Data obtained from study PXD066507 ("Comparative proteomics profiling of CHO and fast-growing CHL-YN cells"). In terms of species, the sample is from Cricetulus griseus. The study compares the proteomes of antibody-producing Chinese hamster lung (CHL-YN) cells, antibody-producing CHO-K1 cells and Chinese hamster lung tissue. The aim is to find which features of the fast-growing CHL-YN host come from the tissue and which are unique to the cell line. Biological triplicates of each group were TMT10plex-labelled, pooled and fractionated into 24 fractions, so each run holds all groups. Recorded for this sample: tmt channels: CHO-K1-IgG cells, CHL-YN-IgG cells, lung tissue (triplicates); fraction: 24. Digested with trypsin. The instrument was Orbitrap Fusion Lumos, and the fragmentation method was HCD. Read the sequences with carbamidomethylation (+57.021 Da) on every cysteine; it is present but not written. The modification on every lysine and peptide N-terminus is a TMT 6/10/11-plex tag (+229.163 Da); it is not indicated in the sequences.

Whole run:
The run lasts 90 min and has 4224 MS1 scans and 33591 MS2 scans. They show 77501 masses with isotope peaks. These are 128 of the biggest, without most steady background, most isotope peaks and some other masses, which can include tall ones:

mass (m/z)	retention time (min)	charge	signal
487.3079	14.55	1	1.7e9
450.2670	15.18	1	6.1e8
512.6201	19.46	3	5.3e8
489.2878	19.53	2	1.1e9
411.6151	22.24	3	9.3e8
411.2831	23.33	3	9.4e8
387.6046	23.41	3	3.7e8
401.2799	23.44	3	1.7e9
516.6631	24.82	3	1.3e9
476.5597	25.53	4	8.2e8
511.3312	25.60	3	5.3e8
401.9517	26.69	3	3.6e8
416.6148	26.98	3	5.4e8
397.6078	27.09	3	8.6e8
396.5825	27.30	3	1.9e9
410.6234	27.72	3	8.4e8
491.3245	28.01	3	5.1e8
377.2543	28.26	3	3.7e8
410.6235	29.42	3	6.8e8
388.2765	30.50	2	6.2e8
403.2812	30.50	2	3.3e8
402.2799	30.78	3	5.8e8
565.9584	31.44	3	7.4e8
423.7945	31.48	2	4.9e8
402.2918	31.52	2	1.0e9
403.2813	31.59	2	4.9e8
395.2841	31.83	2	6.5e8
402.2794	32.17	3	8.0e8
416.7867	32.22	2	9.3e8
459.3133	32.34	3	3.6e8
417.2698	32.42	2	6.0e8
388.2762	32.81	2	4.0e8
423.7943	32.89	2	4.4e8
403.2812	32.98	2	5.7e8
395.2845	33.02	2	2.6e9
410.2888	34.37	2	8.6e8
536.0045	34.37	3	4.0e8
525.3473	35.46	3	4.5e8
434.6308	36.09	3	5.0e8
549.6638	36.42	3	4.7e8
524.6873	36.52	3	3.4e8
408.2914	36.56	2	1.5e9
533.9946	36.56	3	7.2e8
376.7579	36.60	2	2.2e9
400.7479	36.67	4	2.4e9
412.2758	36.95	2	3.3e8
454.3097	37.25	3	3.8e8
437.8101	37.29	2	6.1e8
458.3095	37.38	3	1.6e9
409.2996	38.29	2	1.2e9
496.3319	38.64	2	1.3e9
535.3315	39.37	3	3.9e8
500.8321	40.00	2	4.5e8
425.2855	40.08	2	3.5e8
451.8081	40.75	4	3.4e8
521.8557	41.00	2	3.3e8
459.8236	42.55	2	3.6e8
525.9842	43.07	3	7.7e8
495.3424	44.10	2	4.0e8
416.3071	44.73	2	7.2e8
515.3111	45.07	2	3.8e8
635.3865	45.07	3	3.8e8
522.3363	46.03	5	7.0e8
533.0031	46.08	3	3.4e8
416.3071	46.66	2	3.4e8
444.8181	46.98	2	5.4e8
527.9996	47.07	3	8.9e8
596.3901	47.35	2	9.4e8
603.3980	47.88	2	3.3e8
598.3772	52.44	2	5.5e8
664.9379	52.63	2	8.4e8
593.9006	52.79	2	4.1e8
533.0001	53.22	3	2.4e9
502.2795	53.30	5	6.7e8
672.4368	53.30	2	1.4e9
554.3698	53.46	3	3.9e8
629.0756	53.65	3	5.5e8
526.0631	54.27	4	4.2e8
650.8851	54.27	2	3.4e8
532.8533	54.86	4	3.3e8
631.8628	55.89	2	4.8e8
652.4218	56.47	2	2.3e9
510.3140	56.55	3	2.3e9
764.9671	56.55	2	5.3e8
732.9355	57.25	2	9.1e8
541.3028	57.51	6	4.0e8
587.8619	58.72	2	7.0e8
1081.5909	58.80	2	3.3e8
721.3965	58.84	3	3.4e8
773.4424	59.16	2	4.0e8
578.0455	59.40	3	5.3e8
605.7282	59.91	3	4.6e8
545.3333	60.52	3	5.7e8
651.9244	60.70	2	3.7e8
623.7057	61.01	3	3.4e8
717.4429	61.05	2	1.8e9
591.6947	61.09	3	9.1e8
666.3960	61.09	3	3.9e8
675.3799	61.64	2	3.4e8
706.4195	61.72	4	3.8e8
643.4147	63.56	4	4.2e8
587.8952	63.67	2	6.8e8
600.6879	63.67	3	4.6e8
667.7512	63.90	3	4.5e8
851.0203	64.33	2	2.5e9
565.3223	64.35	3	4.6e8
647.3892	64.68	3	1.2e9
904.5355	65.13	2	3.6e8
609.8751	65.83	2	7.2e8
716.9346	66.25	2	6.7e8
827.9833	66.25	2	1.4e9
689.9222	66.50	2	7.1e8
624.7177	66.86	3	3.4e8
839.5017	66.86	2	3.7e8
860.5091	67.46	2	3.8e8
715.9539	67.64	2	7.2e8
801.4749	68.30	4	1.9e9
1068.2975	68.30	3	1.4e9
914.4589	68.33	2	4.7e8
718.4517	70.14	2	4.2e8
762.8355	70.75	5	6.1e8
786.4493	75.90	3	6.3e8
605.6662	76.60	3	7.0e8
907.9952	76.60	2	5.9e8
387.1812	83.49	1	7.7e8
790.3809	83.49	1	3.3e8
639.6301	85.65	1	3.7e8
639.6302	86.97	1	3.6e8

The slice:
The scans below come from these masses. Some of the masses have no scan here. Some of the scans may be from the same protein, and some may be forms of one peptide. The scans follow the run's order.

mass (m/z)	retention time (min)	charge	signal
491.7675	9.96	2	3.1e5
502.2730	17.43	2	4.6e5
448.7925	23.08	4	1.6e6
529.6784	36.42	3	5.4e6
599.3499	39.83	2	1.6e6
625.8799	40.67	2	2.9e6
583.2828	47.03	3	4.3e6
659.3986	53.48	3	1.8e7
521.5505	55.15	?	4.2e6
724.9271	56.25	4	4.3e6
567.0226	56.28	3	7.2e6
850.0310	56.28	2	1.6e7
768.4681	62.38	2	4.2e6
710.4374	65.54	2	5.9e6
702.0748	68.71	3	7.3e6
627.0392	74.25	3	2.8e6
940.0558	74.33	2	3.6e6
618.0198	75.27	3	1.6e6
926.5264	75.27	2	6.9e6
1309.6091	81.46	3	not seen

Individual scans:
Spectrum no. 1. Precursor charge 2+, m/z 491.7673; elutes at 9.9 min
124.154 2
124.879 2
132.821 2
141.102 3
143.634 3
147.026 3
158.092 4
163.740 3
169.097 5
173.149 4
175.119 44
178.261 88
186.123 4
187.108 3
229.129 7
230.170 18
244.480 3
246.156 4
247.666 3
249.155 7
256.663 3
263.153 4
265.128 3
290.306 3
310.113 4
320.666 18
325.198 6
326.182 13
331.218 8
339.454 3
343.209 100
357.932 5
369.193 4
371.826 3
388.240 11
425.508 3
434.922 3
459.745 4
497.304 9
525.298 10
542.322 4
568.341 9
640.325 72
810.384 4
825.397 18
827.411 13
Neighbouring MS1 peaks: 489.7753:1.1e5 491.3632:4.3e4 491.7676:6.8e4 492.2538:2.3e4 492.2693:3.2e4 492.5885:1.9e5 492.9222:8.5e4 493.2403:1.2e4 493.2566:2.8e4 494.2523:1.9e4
Peptide matches: {"TGHDPAR": "90%"}
Fragment annotation:
y1 +R 175.119
y2 +A 246.156
y3 +P 343.209
b1 +T 331.218
b2 +G 388.240
b3 +H 525.298
b4 +D 640.325
b4 2+ 320.666
b5 2+ +P 369.193
y1-NH3 158.092
y2-NH3 229.129
y3-H2O 325.198
y3-NH3 326.182
a3 497.304
PA-CO internal 141.102
PA internal 169.097
GHD internal 310.113
intact tag 230.170

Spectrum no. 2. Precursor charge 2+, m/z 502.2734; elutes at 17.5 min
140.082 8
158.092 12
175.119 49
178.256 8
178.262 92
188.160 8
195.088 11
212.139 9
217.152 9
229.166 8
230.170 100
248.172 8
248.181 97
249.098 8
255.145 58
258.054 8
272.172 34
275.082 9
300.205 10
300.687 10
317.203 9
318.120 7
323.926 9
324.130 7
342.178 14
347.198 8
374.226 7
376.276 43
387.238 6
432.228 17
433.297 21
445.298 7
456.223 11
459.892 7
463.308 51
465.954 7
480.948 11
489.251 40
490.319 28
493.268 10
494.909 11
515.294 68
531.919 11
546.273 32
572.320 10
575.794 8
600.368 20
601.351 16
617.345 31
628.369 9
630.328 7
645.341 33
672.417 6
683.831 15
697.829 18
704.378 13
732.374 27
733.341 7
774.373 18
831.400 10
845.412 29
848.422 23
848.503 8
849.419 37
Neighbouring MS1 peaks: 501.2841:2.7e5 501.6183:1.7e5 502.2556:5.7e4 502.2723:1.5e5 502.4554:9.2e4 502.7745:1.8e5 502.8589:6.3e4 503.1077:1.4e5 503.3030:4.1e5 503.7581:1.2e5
Peptide matches: {"SGDGVSPR": "99%"}
Fragment annotation:
y1 +R 175.119
y2 +P 272.172
y5 +GVS 515.294
b1 +S 317.203
b2 +G 374.226
b3 +D 489.251
b4 +G 546.273
b5 +V 645.341
b6 +S 732.374
y1-NH3 158.092
y2-NH3 255.145
y3-NH3 342.178
a5 617.345
a6 704.378
p-H2O 2+ 493.268
intact tag 230.170

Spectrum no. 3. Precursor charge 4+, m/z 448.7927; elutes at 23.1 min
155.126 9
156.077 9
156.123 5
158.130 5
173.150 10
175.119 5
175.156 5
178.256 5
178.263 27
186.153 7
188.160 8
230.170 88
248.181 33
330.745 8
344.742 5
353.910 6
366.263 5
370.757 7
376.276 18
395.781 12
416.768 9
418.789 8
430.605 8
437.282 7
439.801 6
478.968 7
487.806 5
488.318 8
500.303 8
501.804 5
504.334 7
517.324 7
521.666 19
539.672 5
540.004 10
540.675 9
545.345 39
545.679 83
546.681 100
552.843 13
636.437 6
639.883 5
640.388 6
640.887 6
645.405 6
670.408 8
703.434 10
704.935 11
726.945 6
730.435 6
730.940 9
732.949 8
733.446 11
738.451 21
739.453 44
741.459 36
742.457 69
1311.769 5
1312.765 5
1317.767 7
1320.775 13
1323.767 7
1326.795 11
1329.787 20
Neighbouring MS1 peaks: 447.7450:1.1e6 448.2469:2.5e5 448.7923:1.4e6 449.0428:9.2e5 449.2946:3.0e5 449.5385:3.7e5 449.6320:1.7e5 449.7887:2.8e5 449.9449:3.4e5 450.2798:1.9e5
Peptide matches: {"TKANEGKK": "90%"}
Fragment annotation:
y1 +K 376.276
y3 2+ +GK 395.781
y5 2+ +NE 517.324
y6 2+ +A 552.843
b2 2+ +TK 344.742
b4 2+ +AN 437.282
b5 2+ +E 501.804
intact tag 230.170

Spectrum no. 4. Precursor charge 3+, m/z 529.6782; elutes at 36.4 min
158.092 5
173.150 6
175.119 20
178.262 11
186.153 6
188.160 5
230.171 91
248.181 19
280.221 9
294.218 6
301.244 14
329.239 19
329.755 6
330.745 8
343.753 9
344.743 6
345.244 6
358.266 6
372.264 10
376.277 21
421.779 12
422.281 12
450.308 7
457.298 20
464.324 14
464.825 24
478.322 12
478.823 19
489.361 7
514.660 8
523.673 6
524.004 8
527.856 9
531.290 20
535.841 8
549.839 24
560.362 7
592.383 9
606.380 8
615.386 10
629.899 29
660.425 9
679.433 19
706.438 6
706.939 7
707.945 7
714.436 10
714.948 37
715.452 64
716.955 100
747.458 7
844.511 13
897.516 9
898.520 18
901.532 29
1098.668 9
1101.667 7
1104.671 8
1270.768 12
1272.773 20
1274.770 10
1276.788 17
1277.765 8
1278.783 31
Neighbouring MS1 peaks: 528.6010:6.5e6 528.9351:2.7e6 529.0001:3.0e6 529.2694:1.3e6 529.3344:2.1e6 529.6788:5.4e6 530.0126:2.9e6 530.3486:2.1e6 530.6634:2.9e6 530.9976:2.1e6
Peptide matches: {"VKGPSGNLK": "99%"}
Fragment annotation:
y1 +K 376.277
y2 +L 489.361
y4 +GN 660.425
y5 +S 747.458
y6 +P 844.511
y7 +G 901.532
y8 2+ +K 629.899
b1 +V 329.239
b2 2+ +K 343.753
b3 2+ +G 372.264
b7 1098.668
b7 2+ 549.839
b8 2+ +L 606.380
y1-H2O 358.266
a1 301.244
p-H2O 3+ 523.673
p-NH3 3+ 524.004
intact tag 230.171

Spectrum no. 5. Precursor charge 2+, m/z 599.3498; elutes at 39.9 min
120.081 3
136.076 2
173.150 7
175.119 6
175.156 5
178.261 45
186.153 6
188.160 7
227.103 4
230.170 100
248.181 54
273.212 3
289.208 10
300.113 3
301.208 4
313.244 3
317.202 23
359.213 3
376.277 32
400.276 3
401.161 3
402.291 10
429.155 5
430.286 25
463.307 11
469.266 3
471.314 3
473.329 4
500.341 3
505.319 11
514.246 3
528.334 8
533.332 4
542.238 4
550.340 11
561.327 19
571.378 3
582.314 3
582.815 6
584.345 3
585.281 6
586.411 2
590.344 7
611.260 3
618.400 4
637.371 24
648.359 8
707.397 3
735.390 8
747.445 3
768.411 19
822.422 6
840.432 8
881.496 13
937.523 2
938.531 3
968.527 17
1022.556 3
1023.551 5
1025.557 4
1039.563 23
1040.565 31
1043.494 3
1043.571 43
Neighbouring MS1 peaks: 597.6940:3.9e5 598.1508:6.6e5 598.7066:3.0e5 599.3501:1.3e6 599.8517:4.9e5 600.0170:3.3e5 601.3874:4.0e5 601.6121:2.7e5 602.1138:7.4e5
Peptide matches: {"SLMSSSK": "99%"}
Fragment annotation:
y1 +K 376.277
y2 +S 463.307
y3 +S 550.340
y4 +S 637.371
y5 +M 768.411
y6 +L 881.496
b1 +S 317.202
b2 +L 430.286
b3 +M 561.327
b4 +S 648.359
b5 +S 735.390
b6 +S 822.422
a1 289.208
a2 402.291
a3 533.332
a5 707.397
p-H2O 2+ 590.344
intact tag 230.170

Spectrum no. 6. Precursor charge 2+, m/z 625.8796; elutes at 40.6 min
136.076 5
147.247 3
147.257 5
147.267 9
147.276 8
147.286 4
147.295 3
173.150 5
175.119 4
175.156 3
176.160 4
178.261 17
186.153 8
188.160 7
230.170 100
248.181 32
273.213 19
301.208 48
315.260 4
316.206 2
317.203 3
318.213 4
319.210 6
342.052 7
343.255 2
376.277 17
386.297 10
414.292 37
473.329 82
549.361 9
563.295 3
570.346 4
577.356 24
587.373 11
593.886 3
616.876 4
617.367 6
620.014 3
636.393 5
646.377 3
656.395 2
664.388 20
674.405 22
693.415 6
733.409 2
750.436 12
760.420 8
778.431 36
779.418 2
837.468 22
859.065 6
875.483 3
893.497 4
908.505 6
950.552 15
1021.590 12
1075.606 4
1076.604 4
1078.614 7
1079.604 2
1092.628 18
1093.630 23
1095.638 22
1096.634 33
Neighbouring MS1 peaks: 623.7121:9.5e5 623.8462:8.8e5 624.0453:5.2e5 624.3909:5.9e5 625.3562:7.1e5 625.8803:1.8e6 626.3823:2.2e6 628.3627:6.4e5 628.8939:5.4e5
Peptide matches: {"ALYSNPK": "99%"}
Fragment annotation:
y1 +K 376.277
y2 +P 473.329
y3 +N 587.373
y4 +S 674.405
y5 +Y 837.468
y6 +L 950.552
b1 +A 301.208
b2 +L 414.292
b3 +Y 577.356
b4 +S 664.388
b5 +N 778.431
b6 +P 875.483
y3-NH3 570.346
y4-H2O 656.395
b4-H2O 646.377
b5-H2O 760.420
a1 273.213
a2 386.297
a3 549.361
a4 636.393
a5 750.436
p-H2O 2+ 616.876
p-NH3 2+ 617.367
immonium Y 136.076
intact tag 230.170

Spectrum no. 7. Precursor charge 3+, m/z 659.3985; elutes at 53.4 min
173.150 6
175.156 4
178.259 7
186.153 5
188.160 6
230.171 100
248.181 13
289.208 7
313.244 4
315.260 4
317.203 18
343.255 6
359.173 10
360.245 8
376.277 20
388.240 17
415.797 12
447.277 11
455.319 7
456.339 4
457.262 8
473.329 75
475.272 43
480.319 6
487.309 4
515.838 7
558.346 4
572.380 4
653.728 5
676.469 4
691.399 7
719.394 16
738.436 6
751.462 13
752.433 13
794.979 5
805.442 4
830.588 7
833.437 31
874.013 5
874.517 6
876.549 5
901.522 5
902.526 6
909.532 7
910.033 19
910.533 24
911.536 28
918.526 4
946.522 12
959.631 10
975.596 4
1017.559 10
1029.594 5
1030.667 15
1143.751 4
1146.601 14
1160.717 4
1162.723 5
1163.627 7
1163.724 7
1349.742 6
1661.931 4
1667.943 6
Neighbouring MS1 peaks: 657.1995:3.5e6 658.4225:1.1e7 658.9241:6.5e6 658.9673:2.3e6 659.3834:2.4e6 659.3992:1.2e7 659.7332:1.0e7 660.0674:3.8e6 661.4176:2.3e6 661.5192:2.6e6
Peptide matches: {"SASPFNLAEKPK": "99%"}
Fragment annotation:
y1 +K 376.277
y2 +P 473.329
y3 +K 830.588
y3 2+ 415.797
y4 +E 959.631
y4 2+ 480.319
y5 +A 1030.667
y5 2+ 515.838
y6 +L 1143.751
y6 2+ 572.380
y9 2+ +PFN 751.462
y10 2+ +S 794.979
b1 +S 317.203
b2 +A 388.240
b3 +S 475.272
b5 +PF 719.394
b6 +N 833.437
b7 +L 946.522
b8 +A 1017.559
b9 +E 1146.601
b10 2+ +K 752.433
y2-H2O 455.319
b3-H2O 457.262
a1 289.208
a2 360.245
a3 447.277
a5 691.399
a6 805.442
a7 918.526
p-NH3 3+ 653.728
PFN internal 359.173
EK internal 487.309
AEK internal 558.346
intact tag 230.171

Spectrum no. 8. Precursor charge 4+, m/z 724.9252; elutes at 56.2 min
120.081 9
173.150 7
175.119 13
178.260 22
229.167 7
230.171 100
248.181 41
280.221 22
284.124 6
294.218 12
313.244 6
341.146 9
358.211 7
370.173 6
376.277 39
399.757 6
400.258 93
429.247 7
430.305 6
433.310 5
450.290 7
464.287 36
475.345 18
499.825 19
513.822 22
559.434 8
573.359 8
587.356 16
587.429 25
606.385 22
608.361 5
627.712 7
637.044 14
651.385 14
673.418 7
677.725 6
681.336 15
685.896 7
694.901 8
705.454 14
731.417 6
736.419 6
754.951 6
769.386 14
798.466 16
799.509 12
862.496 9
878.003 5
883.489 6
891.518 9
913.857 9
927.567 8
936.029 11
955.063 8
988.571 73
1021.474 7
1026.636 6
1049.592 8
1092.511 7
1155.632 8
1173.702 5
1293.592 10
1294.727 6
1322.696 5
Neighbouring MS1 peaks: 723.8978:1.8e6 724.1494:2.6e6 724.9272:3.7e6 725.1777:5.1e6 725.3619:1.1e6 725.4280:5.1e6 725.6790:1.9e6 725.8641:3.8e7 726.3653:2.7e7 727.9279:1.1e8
Peptide matches: {"KPDQVFQSYKPGEVMVK": "99%"}
Fragment annotation:
y1 +K 376.277
y2 +V 475.345
y3 +M 606.385
y4 +V 705.454
y6 +GE 891.518
y7 +P 988.571
y8 2+ +K 673.418
y9 2+ +Y 754.951
y10 2+ +S 798.466
y11 2+ +Q 862.496
y12 2+ +F 936.029
y14 2+ +QV 1049.592
y16 2+ +PD 1155.632
b1 +K 587.429
b1 2+ 294.218
b3 +PD 799.509
b3 2+ 400.258
b4 +Q 927.567
b4 2+ 464.287
b5 +V 1026.636
b5 2+ 513.822
b6 +F 1173.702
b6 2+ 587.356
b7 2+ +Q 651.385
b8 2+ +S 694.901
b10 2+ +YK 955.063
b10 3+ 637.044
b13 3+ +PGE 731.417
b8-H2O 2+ 685.896
a1 559.434
PGE internal 284.124
PDQ internal 341.146
SYK internal 608.361
QSYK internal 736.419
immonium F 120.081
intact tag 230.171

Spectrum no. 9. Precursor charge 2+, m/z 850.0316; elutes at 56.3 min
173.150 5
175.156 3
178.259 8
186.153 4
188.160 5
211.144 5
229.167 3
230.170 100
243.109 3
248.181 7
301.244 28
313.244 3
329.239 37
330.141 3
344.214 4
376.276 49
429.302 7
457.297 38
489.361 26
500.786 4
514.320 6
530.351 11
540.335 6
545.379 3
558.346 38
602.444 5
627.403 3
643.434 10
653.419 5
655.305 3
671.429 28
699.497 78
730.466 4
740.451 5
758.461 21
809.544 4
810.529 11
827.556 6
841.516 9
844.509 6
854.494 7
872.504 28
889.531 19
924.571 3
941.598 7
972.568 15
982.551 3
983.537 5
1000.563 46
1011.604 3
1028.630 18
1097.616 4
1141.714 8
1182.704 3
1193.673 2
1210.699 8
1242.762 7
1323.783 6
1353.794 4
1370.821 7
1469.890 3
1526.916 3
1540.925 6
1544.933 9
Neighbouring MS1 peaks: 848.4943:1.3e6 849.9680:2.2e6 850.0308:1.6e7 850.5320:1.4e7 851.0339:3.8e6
Peptide matches: {"VQTLSNQPLLK": "99%"}
Fragment annotation:
y1 +K 376.276
y2 +L 489.361
y3 +L 602.444
y4 +P 699.497
y5 +Q 827.556
y6 +N 941.598
y7 +S 1028.630
y8 +L 1141.714
y9 +T 1242.762
y10 +Q 1370.821
b1 +V 329.239
b2 +Q 457.297
b3 +T 558.346
b4 +L 671.429
b5 +S 758.461
b6 +N 872.504
b7 +Q 1000.563
b8 +P 1097.616
b9 +L 1210.699
b10 +L 1323.783
y5-NH3 810.529
y6-NH3 924.571
y7-NH3 1011.604
y10-NH3 1353.794
b3-H2O 540.335
b4-H2O 653.419
b5-H2O 740.451
b6-H2O 854.494
b7-H2O 982.551
b7-NH3 983.537
b9-NH3 1193.673
a1 301.244
a2 429.302
a3 530.351
a4 643.434
a5 730.466
a6 844.509
a7 972.568
a9 1182.704
p-NH3 2+ 841.516
PL internal 211.144
NQ internal 243.109
SNQ internal 330.141
intact tag 230.170

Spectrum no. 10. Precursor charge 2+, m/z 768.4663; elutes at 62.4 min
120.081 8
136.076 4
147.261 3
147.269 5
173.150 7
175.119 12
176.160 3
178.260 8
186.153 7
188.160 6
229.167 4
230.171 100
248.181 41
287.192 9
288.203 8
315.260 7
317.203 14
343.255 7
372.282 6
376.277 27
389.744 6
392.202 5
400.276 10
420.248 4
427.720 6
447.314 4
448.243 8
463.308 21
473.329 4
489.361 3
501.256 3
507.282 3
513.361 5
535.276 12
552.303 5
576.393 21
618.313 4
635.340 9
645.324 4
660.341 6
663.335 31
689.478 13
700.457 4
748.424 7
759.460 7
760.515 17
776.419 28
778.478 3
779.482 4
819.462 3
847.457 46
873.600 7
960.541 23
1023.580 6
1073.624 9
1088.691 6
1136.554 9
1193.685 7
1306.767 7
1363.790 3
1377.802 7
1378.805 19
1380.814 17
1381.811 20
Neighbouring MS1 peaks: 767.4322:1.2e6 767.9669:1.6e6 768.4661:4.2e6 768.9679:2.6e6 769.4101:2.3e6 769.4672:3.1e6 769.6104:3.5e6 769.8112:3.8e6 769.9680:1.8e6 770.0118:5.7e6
Peptide matches: {"SMSQLAILSK": "99%"}
Fragment annotation:
y1 +K 376.277
y2 +S 463.308
y3 +L 576.393
y4 +I 689.478
y5 +A 760.515
y6 +L 873.600
y8 +SQ 1088.691
b1 +S 317.203
b2 +M 448.243
b3 +S 535.276
b4 +Q 663.335
b5 +L 776.419
b6 +A 847.457
b7 +I 960.541
b8 +L 1073.624
b4-H2O 645.324
a2 420.248
a3 507.282
a4 635.340
a5 748.424
a6 819.462
p-H2O 2+ 759.460
intact tag 230.171

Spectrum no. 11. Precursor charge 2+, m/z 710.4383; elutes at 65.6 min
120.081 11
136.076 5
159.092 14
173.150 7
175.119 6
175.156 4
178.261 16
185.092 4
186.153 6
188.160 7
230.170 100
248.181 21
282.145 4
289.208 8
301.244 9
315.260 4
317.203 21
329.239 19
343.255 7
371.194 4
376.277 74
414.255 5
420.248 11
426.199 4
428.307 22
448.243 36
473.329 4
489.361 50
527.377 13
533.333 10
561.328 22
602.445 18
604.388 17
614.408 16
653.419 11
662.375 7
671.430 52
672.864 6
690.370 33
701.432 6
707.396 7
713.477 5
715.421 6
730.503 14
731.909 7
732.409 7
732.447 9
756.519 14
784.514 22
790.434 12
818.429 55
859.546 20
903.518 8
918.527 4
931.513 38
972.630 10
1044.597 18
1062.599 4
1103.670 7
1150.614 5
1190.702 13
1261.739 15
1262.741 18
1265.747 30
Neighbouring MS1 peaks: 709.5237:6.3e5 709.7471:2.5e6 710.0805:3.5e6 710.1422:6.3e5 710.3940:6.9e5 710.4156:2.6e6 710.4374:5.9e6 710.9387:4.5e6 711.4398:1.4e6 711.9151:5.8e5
Peptide matches: {"SMIEQLIK": "99%"}
Fragment annotation:
y1 +K 376.277
y2 +I 489.361
y3 +L 602.445
y4 +Q 730.503
y5 +E 859.546
y6 +I 972.630
y7 +M 1103.670
b1 +S 317.203
b2 +M 448.243
b3 +I 561.328
b4 +E 690.370
b5 +Q 818.429
b6 +L 931.513
b7 +I 1044.597
y4-NH3 713.477
a1 289.208
a2 420.248
a3 533.333
a4 662.375
a5 790.434
a6 903.518
p-H2O 2+ 701.432
IEQ internal 371.194
intact tag 230.170
Further peaks fit a co-eluting peptide: VVVSGLPPSGSWQDLK (3+), giving b2 428.307, b3 527.377, y3 604.388, b4 614.408, b5 671.430, y4 732.447, b6 784.514, y5 918.527

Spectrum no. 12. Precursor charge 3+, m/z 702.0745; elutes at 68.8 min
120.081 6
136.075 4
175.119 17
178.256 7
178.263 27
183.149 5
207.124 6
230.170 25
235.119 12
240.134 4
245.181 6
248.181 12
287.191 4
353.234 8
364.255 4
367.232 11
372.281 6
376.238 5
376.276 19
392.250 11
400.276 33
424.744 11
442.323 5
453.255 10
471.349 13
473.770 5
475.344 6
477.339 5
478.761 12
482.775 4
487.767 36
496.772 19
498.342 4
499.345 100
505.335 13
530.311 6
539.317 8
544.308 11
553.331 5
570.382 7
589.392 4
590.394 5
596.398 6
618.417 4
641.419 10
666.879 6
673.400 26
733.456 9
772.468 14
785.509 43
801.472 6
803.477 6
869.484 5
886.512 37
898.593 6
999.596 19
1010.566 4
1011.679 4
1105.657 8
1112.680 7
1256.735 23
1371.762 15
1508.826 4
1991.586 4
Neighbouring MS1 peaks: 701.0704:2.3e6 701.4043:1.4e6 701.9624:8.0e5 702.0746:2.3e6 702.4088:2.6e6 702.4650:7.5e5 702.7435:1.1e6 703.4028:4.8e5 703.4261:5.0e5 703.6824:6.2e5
Peptide matches: {"GLVPHN(+0.98)GSLINVGSLLQR": "99%"}
Fragment annotation:
y1 +R 175.119
y6 673.400
y7 +V 772.468
y8 +N 886.512
y9 +I 999.596
y10 +L 1112.680
y12 +GS 1256.735
y13 +N(+0.98) 1371.762
y14 +H 1508.826
b1 +G 287.191
b2 +L 400.276
b3 +V 499.345
b4 +P 596.398
b5 +H 733.456
b5 2+ 367.232
b6 2+ +N(+0.98) 424.744
b7 2+ +G 453.255
b8 2+ +S 496.772
b11 2+ +LIN 666.879
y8-NH3 869.484
b8-H2O 2+ 487.767
b9-H2O 2+ 544.308
a2 372.281
a3 471.349
PH-CO internal 207.124
PH internal 235.119
intact tag 230.170

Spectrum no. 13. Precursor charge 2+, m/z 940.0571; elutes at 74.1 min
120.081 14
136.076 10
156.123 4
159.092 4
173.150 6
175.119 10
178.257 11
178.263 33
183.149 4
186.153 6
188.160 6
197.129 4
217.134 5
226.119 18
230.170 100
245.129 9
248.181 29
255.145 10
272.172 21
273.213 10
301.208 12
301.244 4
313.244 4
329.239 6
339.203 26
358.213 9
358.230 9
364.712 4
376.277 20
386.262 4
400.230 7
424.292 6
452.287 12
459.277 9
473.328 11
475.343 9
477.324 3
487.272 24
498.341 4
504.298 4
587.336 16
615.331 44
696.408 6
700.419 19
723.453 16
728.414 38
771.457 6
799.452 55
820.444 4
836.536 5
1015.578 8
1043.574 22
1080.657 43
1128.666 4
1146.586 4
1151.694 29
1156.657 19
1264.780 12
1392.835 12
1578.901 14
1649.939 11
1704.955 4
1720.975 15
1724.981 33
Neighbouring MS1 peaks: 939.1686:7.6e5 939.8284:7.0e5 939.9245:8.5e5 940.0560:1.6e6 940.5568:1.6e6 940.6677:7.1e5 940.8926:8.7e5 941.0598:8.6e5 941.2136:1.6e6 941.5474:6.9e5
Peptide matches: {"AGEQLAPFLPQLIPR": "99%"}
Fragment annotation:
y1 +R 175.119
y2 +P 272.172
y4 +LI 498.341
y6 +PQ 723.453
y7 +L 836.536
y9 +PF 1080.657
y10 +A 1151.694
y11 +L 1264.780
y12 +Q 1392.835
y14 +GE 1578.901
b1 +A 301.208
b2 +G 358.230
b3 +E 487.272
b4 +Q 615.331
b5 +L 728.414
b6 +A 799.452
b8 +PF 1043.574
b9 +L 1156.657
y2-NH3 255.145
a1 273.213
a3 459.277
a4 587.336
a5 700.419
a6 771.457
a8 1015.578
a9 1128.666
PF-CO internal 217.134
PQ internal 226.119
PF internal 245.129
LPQ internal 339.203
PFL internal 358.213
LPQL internal 452.287
PFLPQL internal 696.408
immonium F 120.081
intact tag 230.170

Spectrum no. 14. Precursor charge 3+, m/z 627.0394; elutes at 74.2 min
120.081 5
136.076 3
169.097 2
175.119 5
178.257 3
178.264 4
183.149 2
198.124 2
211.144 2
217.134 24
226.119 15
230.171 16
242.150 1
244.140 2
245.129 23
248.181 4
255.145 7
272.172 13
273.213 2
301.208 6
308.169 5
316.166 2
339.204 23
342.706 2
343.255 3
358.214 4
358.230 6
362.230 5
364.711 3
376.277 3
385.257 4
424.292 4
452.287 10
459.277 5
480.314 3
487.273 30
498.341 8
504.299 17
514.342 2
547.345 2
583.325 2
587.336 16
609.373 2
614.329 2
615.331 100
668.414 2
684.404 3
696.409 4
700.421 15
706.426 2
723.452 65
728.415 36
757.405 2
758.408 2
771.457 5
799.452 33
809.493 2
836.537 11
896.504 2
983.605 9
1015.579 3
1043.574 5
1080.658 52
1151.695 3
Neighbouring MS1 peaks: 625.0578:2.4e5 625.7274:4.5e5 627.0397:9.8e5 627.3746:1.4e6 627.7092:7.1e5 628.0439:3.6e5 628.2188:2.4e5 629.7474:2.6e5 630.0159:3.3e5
The same neutral mass as scan 13, at another charge and at about the same time. The peaks in common include that scan's b8, y1, y2, y4, y6, y7, y9 and y10.
Peptide matches: {"AGEQLAPFLPQLIPR": "99%"}
Fragment annotation:
y1 +R 175.119
y2 +P 272.172
y3 +I 385.257
y4 +L 498.341
y6 +PQ 723.452
y6 2+ 362.230
y7 +L 836.537
y8 +F 983.605
y9 +P 1080.658
y10 +A 1151.695
b1 +A 301.208
b2 +G 358.230
b3 +E 487.273
b4 +Q 615.331
b5 +L 728.415
b6 +A 799.452
b7 +P 896.504
b8 +F 1043.574
y2-NH3 255.145
y5-NH3 609.373
y6-NH3 706.426
a1 273.213
a3 459.277
a4 587.336
a5 700.421
a6 771.457
a8 1015.579
AP internal 169.097
LP-CO internal 183.149
PQ-CO internal 198.124
LP internal 211.144
PF-CO internal 217.134
PQ internal 226.119
QL internal 242.150
PF internal 245.129
APF internal 316.166
LPQ internal 339.204
PFL internal 358.214
LPQL internal 452.287
PFLPQ internal 583.325
PFLPQL internal 696.409
immonium F 120.081
intact tag 230.171

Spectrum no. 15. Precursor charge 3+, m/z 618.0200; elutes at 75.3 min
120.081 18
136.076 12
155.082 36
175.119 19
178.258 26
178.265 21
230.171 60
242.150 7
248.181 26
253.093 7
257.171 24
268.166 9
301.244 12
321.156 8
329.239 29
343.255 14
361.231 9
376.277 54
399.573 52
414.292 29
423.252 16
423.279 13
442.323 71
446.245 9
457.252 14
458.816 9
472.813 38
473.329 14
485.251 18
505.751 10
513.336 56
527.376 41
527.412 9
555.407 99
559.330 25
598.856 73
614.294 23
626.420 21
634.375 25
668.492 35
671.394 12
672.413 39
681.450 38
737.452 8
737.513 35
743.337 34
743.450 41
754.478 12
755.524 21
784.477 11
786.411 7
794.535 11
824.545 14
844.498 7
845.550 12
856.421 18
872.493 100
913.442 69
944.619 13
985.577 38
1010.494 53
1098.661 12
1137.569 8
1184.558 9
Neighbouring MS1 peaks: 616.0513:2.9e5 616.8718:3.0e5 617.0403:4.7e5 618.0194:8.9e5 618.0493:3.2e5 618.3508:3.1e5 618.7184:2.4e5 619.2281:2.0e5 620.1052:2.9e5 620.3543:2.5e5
Peptide matches: {"VLLLSSPGLEEFYR": "99%"}
Fragment annotation:
y1 +R 175.119
y3 +FY 485.251
y4 +E 614.294
y5 +E 743.337
y6 +L 856.421
y7 +G 913.442
y8 +P 1010.494
y8 2+ 505.751
y10 +SS 1184.558
b1 +V 329.239
b2 +L 442.323
b3 +L 555.407
b4 +L 668.492
b5 +S 755.524
y2-NH3 321.156
b5-H2O 737.513
b6-H2O 824.545
a1 301.244
a3 527.412
PGL internal 268.166
immonium F 120.081
immonium Y 136.076
intact tag 230.171
Further peaks fit a co-eluting peptide: DTILAELLQIHK (3+), giving y1 376.277, b2 446.245, y2 513.336, b3 559.330, y3 626.420, b4 672.413, b5 743.450, y4 754.478, b6 872.493, b7 985.577, b8 1098.661

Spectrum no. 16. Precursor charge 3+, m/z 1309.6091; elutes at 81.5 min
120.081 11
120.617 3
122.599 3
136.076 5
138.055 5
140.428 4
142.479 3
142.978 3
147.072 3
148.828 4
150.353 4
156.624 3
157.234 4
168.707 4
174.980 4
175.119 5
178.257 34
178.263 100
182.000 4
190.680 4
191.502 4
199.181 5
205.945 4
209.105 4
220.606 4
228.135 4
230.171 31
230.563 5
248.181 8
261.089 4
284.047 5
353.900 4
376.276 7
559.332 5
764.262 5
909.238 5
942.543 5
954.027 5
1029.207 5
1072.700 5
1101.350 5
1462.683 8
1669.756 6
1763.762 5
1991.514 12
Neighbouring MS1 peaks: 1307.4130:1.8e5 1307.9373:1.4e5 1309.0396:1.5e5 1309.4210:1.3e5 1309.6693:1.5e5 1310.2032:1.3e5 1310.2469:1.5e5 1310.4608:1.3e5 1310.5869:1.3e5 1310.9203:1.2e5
Peptide matches: unidentified

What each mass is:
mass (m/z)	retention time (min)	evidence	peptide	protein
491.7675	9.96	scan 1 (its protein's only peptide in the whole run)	TGHDPAR	LLGL scribble cell polarity complex component 2 (G3GTD9) (rests on one peptide)
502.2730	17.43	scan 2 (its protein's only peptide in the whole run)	SGDGVSPR	Ligand dependent nuclear receptor corepressor (A0A8C2MT11) (rests on one peptide)
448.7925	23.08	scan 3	TKANEGKK	Usp47
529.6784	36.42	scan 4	VKGPSGNLK	Usp47
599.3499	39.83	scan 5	SLMSSSK	Ecpas
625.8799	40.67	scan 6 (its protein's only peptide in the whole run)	ALYSNPK	Scpep1 (rests on one peptide)
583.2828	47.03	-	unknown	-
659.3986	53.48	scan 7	SASPFNLAEKPK	Ecpas
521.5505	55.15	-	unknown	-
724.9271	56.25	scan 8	KPDQVFQSYKPGEVMVK	Usp47
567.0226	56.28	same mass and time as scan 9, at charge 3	VQTLSNQPLLK	Ccar2
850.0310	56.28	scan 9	VQTLSNQPLLK	Ccar2
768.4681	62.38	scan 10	SMSQLAILSK	Usp47
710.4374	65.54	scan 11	SMIEQLIK	Ecpas
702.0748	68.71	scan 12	GLVPHN(+0.98)GSLINVGSLLQR	Ccar2
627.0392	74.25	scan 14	AGEQLAPFLPQLIPR	Ecpas
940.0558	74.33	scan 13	AGEQLAPFLPQLIPR	Ecpas
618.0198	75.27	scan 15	VLLLSSPGLEEFYR	Ccar2
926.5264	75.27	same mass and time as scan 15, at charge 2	VLLLSSPGLEEFYR	Ccar2
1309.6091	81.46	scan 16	unknown	-

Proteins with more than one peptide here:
- Scans 3, 4, 8 and 10: 4 peptides of Ubiquitin carboxyl-terminal hydrolase 47 (Usp47, A0A9J7FV92). These scans cover residues 701-717, 859-867, 996-1003 and 1221-1230 of its 1375 residues.
- Scans 5, 7, 11, 13 and 14: 4 peptides of Proteasome adapter and scaffold protein ECM29 (Ecpas, A0A9J7JAL6). These scans cover residues 157-168, 700-706, 731-738 and 1112-1126 of its 1845 residues.
- Scans 9, 12 and 15: 3 peptides of Cell cycle and apoptosis regulator protein 2 isoform X2 (Ccar2, A0A9J7F066). These scans cover residues 157-167, 354-367 and 838-855 of its 960 residues.